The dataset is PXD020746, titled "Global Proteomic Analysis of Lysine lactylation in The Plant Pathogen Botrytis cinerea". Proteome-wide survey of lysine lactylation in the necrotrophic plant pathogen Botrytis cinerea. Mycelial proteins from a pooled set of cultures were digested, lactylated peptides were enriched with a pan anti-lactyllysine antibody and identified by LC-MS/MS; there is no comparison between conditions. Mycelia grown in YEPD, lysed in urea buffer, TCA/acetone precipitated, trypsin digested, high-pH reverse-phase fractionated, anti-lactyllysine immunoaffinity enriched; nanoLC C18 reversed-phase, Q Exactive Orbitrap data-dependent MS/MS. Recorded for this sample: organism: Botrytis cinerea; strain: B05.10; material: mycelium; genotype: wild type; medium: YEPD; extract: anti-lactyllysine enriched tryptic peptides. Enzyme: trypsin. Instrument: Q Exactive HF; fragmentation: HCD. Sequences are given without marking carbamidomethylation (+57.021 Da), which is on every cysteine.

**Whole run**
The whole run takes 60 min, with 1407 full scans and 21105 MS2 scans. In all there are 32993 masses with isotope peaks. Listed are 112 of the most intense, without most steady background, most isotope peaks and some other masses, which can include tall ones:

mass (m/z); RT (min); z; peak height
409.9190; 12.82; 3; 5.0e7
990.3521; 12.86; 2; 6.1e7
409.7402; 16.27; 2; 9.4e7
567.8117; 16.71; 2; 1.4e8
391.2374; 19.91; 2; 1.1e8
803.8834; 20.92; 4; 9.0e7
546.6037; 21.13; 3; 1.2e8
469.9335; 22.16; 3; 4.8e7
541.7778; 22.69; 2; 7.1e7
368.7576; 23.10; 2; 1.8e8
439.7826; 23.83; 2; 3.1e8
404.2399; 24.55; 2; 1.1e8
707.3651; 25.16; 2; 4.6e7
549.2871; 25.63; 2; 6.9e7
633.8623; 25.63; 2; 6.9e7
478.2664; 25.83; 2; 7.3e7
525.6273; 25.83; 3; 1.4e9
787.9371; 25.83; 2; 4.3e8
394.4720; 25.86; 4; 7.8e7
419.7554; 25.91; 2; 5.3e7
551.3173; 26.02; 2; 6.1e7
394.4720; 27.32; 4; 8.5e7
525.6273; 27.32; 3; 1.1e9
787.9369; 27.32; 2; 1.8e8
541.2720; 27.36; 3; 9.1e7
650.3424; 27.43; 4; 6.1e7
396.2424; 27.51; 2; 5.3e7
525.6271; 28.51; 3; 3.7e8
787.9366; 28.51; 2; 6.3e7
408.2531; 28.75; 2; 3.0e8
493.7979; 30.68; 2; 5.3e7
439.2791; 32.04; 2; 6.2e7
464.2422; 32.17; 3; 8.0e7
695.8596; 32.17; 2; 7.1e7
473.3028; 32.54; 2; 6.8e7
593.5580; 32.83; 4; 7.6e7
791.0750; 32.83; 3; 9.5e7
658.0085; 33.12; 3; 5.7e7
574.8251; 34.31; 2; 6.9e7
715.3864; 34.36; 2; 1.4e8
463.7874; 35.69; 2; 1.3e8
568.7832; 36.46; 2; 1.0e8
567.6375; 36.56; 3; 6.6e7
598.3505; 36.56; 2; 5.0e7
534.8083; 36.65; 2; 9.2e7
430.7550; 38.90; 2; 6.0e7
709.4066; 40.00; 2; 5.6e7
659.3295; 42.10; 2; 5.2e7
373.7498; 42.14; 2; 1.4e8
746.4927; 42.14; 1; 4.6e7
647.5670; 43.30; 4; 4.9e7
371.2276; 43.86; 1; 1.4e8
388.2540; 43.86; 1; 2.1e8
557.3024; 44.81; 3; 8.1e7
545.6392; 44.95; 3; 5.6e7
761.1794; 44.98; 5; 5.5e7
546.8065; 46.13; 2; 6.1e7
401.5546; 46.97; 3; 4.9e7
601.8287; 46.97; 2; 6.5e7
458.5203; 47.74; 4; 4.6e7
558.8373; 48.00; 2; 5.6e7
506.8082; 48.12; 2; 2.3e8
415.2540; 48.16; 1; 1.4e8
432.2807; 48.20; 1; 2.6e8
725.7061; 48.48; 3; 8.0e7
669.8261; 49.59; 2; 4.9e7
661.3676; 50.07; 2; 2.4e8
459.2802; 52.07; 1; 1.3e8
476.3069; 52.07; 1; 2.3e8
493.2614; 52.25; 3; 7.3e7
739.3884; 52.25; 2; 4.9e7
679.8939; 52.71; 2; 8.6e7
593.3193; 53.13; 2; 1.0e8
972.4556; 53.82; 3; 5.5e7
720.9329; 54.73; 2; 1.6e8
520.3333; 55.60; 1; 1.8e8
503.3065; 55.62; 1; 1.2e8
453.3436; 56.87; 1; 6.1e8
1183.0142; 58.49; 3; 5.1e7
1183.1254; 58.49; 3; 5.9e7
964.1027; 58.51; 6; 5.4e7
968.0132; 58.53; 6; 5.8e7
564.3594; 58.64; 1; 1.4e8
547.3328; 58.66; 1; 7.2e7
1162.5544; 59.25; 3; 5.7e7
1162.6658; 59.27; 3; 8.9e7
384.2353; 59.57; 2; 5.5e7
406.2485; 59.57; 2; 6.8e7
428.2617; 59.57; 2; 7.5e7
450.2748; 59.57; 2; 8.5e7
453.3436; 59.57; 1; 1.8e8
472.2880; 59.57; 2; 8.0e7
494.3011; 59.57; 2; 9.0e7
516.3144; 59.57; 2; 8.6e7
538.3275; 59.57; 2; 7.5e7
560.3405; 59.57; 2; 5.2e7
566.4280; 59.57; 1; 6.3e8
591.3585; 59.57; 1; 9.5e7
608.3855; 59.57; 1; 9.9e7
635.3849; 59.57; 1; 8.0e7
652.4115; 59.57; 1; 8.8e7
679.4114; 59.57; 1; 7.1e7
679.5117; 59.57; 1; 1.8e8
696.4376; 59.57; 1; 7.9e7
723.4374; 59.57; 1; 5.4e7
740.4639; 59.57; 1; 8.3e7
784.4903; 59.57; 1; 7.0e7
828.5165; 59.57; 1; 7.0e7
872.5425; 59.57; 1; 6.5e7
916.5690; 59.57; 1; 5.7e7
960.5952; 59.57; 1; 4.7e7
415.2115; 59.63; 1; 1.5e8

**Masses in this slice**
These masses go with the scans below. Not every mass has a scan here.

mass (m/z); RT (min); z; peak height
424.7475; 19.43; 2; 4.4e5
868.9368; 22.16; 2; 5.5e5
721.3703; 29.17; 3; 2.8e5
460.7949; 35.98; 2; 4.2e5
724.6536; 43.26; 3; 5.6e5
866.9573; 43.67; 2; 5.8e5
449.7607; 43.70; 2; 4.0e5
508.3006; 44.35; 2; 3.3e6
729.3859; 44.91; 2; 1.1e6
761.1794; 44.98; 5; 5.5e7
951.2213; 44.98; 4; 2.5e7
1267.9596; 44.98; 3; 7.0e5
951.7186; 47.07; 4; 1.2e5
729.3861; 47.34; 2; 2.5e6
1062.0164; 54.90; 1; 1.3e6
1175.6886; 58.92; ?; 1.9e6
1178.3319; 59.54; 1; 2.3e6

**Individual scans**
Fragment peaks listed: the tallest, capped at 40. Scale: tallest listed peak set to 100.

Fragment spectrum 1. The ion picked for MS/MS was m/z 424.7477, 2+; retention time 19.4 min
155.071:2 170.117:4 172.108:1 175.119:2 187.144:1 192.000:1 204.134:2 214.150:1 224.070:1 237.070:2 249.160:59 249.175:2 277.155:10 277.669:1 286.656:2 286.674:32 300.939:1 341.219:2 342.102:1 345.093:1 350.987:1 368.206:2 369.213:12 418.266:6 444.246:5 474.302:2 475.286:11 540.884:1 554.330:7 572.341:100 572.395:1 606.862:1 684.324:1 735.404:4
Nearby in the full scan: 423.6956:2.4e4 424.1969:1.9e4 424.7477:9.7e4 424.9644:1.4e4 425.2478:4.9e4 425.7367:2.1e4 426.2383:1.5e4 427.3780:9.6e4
Peak labels: [(572.341, "y5"), (249.160, "a2"), (286.674, "y5 2+"), (369.213, "PGK[hydroxyisobutyryl] internal"), (475.286, "y4"), (277.155, "b2"), (418.266, "y3"), (735.404, "y6"), (368.206, "y6 2+"), (204.134, "y2")]
Best match: IYPGK[hydroxyisobutyryl]GK, probability 90%

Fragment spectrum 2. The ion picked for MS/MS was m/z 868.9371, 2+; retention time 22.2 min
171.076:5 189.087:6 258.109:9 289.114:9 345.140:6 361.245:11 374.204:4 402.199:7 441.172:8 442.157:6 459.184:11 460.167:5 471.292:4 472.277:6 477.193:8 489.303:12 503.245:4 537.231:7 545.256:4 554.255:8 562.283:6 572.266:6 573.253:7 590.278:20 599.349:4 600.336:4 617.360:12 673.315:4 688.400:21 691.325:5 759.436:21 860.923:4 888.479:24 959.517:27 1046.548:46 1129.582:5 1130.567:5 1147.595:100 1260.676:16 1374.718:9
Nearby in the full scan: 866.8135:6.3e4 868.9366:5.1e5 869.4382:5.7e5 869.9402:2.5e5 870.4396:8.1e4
Peak labels: [(1147.595, "y10"), (1046.548, "y9"), (959.517, "y8"), (888.479, "y7"), (688.400, "y5"), (759.436, "y6"), (590.278, "b6"), (1260.676, "y11"), (617.360, "y4"), (489.303, "y3"), (361.245, "y2"), (459.184, "b5-H2O"), (289.114, "SSN internal"), (258.109, "b3-H2O"), (1374.718, "y12"), (477.193, "b5"), (573.253, "b6-NH3"), (402.199, "SSNI internal"), (345.140, "b4-H2O"), (472.277, "y3-NH3"), (562.283, "a6"), (572.266, "b6-H2O"), (189.087, "b2"), (691.325, "b7"), (460.167, "b5-NH3"), (1129.582, "y10-H2O"), (1130.567, "y10-NH3"), (171.076, "b2-H2O"), (599.349, "y4-H2O"), (673.315, "b7-H2O"), (600.336, "y4-NH3"), (471.292, "y3-H2O")]
Best match: STSSNITSAEAAQQK[hydroxyisobutyryl]K, probability 90%

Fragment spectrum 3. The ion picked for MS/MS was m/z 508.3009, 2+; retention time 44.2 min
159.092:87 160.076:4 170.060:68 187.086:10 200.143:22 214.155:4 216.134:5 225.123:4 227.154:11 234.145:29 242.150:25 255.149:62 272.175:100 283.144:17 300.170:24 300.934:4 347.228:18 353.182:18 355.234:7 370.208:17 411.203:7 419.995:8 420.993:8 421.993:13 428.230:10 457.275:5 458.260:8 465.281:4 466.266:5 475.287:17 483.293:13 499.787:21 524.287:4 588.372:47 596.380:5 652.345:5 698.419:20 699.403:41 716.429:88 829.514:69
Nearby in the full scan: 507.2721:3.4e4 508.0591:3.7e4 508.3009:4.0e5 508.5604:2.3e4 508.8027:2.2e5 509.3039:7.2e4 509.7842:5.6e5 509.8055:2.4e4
Peak labels: [(272.175, "a2"), (716.429, "y6"), (159.092, "imm. W"), (829.514, "y7"), (588.372, "y5"), (699.403, "y6-NH3"), (234.145, "y2"), (242.150, "LQ internal"), (300.170, "b2"), (499.787, "parent-NH3 2+"), (698.419, "y6-H2O"), (347.228, "y3"), (370.208, "QLQ internal"), (475.287, "y4"), (483.293, "LQLQ internal"), (428.230, "b3"), (458.260, "y4-NH3"), (411.203, "b3-NH3"), (355.234, "LQL internal"), (457.275, "y4-H2O"), (216.134, "y2-H2O"), (652.345, "b5-NH3"), (214.155, "LQ-CO internal"), (524.287, "b4-NH3")]
Best match: WLQLQISK, probability 99%

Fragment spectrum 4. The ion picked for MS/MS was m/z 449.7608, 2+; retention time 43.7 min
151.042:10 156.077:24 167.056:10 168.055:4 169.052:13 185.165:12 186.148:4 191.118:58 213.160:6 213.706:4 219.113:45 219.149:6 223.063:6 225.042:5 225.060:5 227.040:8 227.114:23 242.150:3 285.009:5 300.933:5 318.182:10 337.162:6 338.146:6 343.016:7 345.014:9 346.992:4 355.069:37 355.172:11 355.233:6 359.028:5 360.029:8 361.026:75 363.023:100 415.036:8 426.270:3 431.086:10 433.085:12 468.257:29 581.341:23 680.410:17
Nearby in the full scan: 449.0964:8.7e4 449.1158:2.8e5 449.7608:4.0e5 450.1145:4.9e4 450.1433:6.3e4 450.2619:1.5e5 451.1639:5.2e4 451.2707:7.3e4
Peak labels: [(191.118, "a2"), (219.113, "b2"), (468.257, "y4"), (156.077, "y1"), (581.341, "y5"), (227.114, "y2"), (680.410, "y6"), (355.172, "y3"), (318.182, "b3"), (338.146, "y3-NH3"), (355.233, "LLQ internal"), (337.162, "y3-H2O"), (426.270, "LLQA internal")]
Best match: AFVLLQAH, probability 99%

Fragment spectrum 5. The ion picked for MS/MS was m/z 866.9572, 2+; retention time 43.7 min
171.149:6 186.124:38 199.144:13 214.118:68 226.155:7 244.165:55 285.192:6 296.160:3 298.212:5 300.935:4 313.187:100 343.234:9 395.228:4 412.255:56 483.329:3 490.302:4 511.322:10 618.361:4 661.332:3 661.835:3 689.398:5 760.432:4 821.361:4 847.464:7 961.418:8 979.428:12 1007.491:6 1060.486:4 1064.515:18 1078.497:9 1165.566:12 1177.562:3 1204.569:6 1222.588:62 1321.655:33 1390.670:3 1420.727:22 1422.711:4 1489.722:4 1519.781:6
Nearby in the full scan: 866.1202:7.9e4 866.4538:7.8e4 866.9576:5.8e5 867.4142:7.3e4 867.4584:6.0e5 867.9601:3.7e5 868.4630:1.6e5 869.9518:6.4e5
Peak labels: [(313.187, "b3"), (214.118, "b2"), (1222.588, "y12"), (412.255, "b4"), (244.165, "y2"), (186.124, "a2"), (1321.655, "y13"), (1420.727, "y14"), (1064.515, "y10"), (199.144, "VV internal"), (1165.566, "y11"), (511.322, "b5"), (343.234, "y3"), (847.464, "y8"), (226.155, "y2-H2O"), (171.149, "VV-CO internal"), (285.192, "a3"), (1519.781, "y15"), (1007.491, "y9"), (1204.569, "y12-H2O"), (298.212, "VVV internal"), (689.398, "y6"), (760.432, "y7"), (395.228, "b4-NH3"), (490.302, "y4"), (618.361, "y5"), (661.835, "y13 2+ isotope"), (296.160, "b3-NH3"), (1390.670, "b14"), (483.329, "a5"), (661.332, "y13 2+")]
Best match: NVVVVGTGCSAAQFVPK, probability 99%

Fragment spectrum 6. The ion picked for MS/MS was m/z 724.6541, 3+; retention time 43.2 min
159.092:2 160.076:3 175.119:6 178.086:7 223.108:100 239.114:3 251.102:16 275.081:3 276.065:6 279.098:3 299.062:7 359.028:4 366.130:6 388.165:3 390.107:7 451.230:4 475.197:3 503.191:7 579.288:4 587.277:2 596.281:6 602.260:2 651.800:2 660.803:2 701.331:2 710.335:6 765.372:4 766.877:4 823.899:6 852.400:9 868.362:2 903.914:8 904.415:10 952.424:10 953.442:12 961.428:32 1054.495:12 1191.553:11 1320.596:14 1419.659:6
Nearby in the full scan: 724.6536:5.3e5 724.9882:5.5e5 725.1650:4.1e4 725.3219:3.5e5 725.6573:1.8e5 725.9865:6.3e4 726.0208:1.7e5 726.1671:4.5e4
Peak labels: [(223.108, "a2"), (961.428, "y15 2+"), (251.102, "b2"), (1320.596, "y10"), (1054.495, "y8"), (953.442, "y7"), (1191.553, "y9"), (904.415, "y14 2+ isotope"), (952.424, "y15-H2O 2+"), (852.400, "y6"), (903.914, "y14 2+"), (503.191, "DCNL internal"), (390.107, "DCN internal"), (276.065, "DC internal"), (710.335, "y11 2+"), (1419.659, "y11"), (596.281, "y9 2+"), (366.130, "b3"), (823.899, "y13 2+"), (175.119, "y1"), (579.288, "y4"), (451.230, "y3"), (766.877, "y12 2+"), (765.372, "y5"), (279.098, "YD internal"), (275.081, "CN internal"), (388.165, "CNL internal"), (239.114, "HT internal"), (159.092, "imm. W"), (660.803, "y10 2+"), (651.800, "y10-H2O 2+"), (587.277, "y9-H2O 2+"), (701.331, "y11-H2O 2+")]
Best match: SYDCNLVEHTTSWQFER, probability 99%

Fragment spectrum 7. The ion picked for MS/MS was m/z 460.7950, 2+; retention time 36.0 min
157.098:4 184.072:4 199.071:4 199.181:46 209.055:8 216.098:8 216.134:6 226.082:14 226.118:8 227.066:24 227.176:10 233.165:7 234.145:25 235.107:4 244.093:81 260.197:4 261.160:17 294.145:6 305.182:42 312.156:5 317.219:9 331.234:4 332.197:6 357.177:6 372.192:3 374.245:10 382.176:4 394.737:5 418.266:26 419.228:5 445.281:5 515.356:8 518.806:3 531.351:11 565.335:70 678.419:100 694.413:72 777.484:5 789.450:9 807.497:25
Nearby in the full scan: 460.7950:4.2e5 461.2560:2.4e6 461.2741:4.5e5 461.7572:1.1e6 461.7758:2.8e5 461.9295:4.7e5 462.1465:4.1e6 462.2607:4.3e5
Peak labels: [(694.413, "y5"), (199.181, "a2"), (807.497, "y6"), (531.351, "y4"), (227.176, "b2"), (317.219, "y3"), (260.197, "y2")]
Best match: LLYK[hydroxyisobutyryl]GLK, probability 90%

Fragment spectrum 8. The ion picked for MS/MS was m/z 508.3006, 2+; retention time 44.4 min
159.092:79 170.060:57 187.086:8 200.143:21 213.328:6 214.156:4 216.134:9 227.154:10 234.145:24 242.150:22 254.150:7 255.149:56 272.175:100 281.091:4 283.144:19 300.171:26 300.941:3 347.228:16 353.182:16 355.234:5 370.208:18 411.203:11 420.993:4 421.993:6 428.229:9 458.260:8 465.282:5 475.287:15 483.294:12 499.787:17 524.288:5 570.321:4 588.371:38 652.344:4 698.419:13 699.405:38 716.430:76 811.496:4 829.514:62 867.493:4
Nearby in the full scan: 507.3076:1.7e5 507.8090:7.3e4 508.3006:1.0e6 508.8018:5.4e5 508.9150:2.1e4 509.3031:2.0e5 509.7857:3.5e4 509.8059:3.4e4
Same precursor as scan 3 and at about the same time. The peaks in common include scan 3's b2, b3, y2, y3, y4, y5, y6 and y7.
Peak labels: [(272.175, "a2"), (159.092, "imm. W"), (716.430, "y6"), (829.514, "y7"), (699.405, "y6-NH3"), (588.371, "y5"), (300.171, "b2"), (234.145, "y2"), (242.150, "LQ internal"), (370.208, "QLQ internal"), (499.787, "parent-NH3 2+"), (347.228, "y3"), (475.287, "y4"), (698.419, "y6-H2O"), (483.294, "LQLQ internal"), (411.203, "b3-NH3"), (428.229, "b3"), (216.134, "y2-H2O"), (458.260, "y4-NH3"), (355.234, "LQL internal"), (524.288, "b4-NH3"), (652.344, "b5-NH3"), (811.496, "y7-H2O"), (214.156, "LQ-CO internal")]
Best match: WLQLQISK, probability 99%

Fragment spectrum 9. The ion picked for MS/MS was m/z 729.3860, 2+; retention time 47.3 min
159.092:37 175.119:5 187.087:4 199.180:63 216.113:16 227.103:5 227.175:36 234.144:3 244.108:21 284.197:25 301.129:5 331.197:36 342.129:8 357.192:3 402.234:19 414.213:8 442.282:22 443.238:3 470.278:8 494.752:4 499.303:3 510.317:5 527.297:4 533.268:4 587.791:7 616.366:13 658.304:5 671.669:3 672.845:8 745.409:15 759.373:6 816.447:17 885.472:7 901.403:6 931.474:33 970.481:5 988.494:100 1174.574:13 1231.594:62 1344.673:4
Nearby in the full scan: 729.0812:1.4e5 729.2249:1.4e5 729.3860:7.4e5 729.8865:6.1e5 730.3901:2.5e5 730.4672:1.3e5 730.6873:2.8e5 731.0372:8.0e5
Peak labels: [(988.494, "y9"), (199.180, "a2"), (1231.594, "y11"), (159.092, "imm. W"), (331.197, "y3"), (227.175, "b2"), (931.474, "y8"), (284.197, "b3"), (442.282, "a4"), (244.108, "GW internal"), (402.234, "y4"), (816.447, "y7"), (216.113, "GW-CO internal"), (745.409, "y6"), (616.366, "y5"), (1174.574, "y10"), (470.278, "b4"), (672.845, "y12 2+"), (414.213, "LGWG internal"), (587.791, "y10 2+"), (301.129, "GWG internal"), (970.481, "y9-H2O"), (1344.673, "y12"), (527.297, "b5"), (494.752, "y9 2+"), (234.144, "y2"), (499.303, "a5"), (357.192, "LGW internal")]
Best match: ILGWGDAEK[hydroxyisobutyryl]APSK, probability 90%

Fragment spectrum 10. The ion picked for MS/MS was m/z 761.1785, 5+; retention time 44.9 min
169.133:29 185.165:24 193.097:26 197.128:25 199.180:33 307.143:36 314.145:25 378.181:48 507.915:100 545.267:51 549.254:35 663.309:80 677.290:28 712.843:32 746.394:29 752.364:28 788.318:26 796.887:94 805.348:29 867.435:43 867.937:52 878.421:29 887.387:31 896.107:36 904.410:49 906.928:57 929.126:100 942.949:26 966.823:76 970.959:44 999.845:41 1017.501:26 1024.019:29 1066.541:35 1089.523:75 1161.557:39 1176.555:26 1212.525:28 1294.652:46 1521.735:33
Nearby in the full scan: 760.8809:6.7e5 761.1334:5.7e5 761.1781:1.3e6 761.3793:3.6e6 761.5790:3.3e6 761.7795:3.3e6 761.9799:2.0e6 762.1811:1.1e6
Peak labels: [(507.915, "y13 3+"), (929.126, "y26 3+"), (796.887, "y14 2+"), (663.309, "y11 2+"), (966.823, "y27 3+"), (906.928, "y16 2+"), (904.410, "b9"), (378.181, "y3"), (970.959, "y18 2+"), (999.845, "y28 3+"), (1161.557, "y22 2+"), (307.143, "y2"), (896.107, "y25 3+"), (549.254, "y9 2+"), (1521.735, "y13"), (712.843, "y12 2+"), (887.387, "b9-NH3"), (878.421, "y15 2+"), (1024.019, "b21 2+"), (169.133, "PV-CO internal"), (805.348, "b8"), (1212.525, "y10"), (752.364, "y13-H2O 2+"), (677.290, "b7"), (1017.501, "b10"), (788.318, "b8-NH3"), (197.128, "PV internal"), (314.145, "NAQ internal")]
Best match: GAESFNAQVIVLNHPGQVGAGYAPVLDCHTAHIACK, probability 90%

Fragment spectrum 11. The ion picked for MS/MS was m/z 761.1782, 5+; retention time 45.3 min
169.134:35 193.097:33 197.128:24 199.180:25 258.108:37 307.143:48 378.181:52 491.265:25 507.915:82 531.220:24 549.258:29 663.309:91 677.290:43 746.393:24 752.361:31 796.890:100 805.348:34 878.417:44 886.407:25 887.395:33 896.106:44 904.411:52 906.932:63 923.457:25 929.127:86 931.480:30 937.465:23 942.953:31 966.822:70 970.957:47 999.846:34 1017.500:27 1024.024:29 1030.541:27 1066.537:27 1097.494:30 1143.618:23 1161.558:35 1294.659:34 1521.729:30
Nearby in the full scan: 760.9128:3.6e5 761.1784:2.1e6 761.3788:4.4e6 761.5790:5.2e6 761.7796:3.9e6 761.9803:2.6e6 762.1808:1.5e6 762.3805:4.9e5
The same precursor as scan 10 and at about the same time. The peaks in common include that scan's y15 2+, y16 2+, y18 2+, y22 2+, y25 3+, y26 3+, y27 3+ and y28 3+.
Peak labels: [(796.890, "y14 2+"), (663.309, "y11 2+"), (929.127, "y26 3+"), (507.915, "y13 3+"), (966.822, "y27 3+"), (906.932, "y16 2+"), (904.411, "b9"), (378.181, "y3"), (307.143, "y2"), (970.957, "y18 2+"), (878.417, "y15 2+"), (896.106, "y25 3+"), (677.290, "b7"), (258.108, "b3"), (1161.558, "y22 2+"), (169.134, "PV-CO internal"), (805.348, "b8"), (999.846, "y28 3+"), (887.395, "b9-NH3"), (752.361, "y13-H2O 2+"), (1521.729, "y13"), (1097.494, "y9"), (931.480, "b18 2+"), (1024.024, "b21 2+"), (549.258, "y9 2+"), (1017.500, "b10"), (491.265, "y4"), (886.407, "b9-H2O"), (197.128, "PV internal"), (937.465, "y8")]
Best match: GAESFNAQVIVLNHPGQVGAGYAPVLDCHTAHIACK, probability 99%

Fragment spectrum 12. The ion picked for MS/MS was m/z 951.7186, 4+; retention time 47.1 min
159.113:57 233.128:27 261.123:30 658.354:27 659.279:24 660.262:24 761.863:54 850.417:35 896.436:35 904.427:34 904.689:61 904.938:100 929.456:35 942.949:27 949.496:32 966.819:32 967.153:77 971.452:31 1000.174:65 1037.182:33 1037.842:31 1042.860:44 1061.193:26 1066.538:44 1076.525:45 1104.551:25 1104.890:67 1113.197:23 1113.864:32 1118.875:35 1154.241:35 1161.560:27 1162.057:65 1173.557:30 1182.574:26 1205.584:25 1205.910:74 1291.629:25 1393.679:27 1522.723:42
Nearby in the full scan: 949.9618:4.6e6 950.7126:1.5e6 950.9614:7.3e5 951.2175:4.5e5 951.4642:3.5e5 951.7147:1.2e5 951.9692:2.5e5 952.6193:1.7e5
Peak labels: [(967.153, "y27 3+"), (1104.890, "y31 3+ isotope"), (1000.174, "y28 3+"), (1162.057, "y22 2+ isotope"), (1066.538, "y30 3+"), (1042.860, "y29 3+"), (896.436, "y25 3+"), (929.456, "y26 3+"), (1161.560, "y22 2+"), (1393.679, "y26 2+"), (1104.551, "y31 3+"), (659.279, "b7-H2O"), (660.262, "b7-NH3")]
Best match: GAESFNAQVIVLN[Deamidated]HPGQVGAGYAPVLDCHTAHIACK with an M+1 precursor, probability 20%; GAESFNAQVIVLNHPGQ[Deamidated]VGAGYAPVLDCHTAHIACK with an M+1 precursor, probability 5%

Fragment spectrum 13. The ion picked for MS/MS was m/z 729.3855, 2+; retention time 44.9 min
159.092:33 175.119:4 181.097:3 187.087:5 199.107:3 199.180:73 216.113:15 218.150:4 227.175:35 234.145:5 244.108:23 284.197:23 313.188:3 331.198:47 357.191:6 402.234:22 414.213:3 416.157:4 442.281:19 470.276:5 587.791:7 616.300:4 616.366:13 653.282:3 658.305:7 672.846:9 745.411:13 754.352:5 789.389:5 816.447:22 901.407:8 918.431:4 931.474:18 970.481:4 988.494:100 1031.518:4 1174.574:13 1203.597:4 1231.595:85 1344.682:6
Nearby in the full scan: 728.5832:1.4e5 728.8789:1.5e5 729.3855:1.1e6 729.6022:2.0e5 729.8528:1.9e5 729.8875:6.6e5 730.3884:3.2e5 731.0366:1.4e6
Same precursor as scan 9, but 2 min earlier. The peaks in common include scan 9's y7, y8, y9, y10, y10 2+, y11, y12 and y12 2+.
Peak labels: [(988.494, "y9"), (1231.595, "y11"), (199.180, "a2"), (331.198, "y3"), (227.175, "b2"), (159.092, "imm. W"), (244.108, "GW internal"), (284.197, "b3"), (402.234, "y4"), (816.447, "y7"), (442.281, "a4"), (931.474, "y8"), (216.113, "GW-CO internal"), (745.411, "y6"), (1174.574, "y10"), (616.366, "y5"), (672.846, "y12 2+"), (587.791, "y10 2+"), (1344.682, "y12"), (357.191, "LGW internal"), (234.145, "y2"), (470.276, "b4"), (416.157, "GWGD internal"), (616.300, "y11 2+"), (970.481, "y9-H2O"), (414.213, "LGWG internal"), (313.188, "y3-H2O")]
Best match: ILGWGDAEK[hydroxyisobutyryl]APSK, probability 90%

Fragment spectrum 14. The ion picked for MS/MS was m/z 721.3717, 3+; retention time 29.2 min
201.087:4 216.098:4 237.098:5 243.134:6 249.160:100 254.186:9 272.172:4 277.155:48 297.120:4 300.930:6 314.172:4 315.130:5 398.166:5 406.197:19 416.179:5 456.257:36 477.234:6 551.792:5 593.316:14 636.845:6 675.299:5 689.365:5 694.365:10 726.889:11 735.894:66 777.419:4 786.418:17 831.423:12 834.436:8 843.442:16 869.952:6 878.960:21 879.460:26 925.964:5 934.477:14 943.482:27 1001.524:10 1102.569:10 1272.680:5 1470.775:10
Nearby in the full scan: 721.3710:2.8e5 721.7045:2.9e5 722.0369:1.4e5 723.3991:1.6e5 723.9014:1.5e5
Peak labels: [(249.160, "a2"), (735.894, "y14 2+"), (277.155, "b2"), (456.257, "y4"), (943.482, "y18 2+"), (879.460, "y17 2+ isotope"), (878.960, "y17 2+"), (406.197, "b3"), (786.418, "y15 2+"), (843.442, "y16 2+"), (593.316, "y5"), (934.477, "y18-H2O 2+"), (831.423, "y7"), (726.889, "y14-H2O 2+"), (1001.524, "y9"), (1470.775, "y14"), (1102.569, "y10"), (694.365, "y6"), (834.436, "y16-H2O 2+"), (243.134, "LE internal"), (869.952, "y17-H2O 2+"), (477.234, "b4"), (636.845, "y12 2+"), (675.299, "b6-NH3"), (1272.680, "y12"), (315.130, "EAN internal"), (551.792, "y10 2+"), (416.179, "EANT internal"), (777.419, "y15-H2O 2+"), (314.172, "LEA internal"), (272.172, "y2"), (216.098, "NT internal"), (201.087, "EA internal"), (297.120, "EAN-H2O internal")]
Best match: YLEANTPTGLTGLHTHPSPR, probability 99%

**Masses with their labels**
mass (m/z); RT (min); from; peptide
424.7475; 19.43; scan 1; IYPGK[hydroxyisobutyryl]GK
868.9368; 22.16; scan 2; STSSNITSAEAAQQK[hydroxyisobutyryl]K
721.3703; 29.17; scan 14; YLEANTPTGLTGLHTHPSPR
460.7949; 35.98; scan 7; LLYK[hydroxyisobutyryl]GLK
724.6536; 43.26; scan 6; SYDCNLVEHTTSWQFER
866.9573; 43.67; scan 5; NVVVVGTGCSAAQFVPK
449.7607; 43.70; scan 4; AFVLLQAH
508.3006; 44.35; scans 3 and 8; WLQLQISK
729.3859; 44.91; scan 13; ILGWGDAEK[hydroxyisobutyryl]APSK
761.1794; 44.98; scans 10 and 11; GAESFNAQVIVLNHPGQVGAGYAPVLDCHTAHIACK
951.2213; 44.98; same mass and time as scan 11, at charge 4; GAESFNAQVIVLNHPGQVGAGYAPVLDCHTAHIACK
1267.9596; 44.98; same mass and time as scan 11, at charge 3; GAESFNAQVIVLNHPGQVGAGYAPVLDCHTAHIACK
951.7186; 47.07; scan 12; GAESFNAQVIVLN[Deamidated]HPGQVGAGYAPVLDCHTAHIACK with an M+1 precursor (only a guess)
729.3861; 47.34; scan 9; ILGWGDAEK[hydroxyisobutyryl]APSK
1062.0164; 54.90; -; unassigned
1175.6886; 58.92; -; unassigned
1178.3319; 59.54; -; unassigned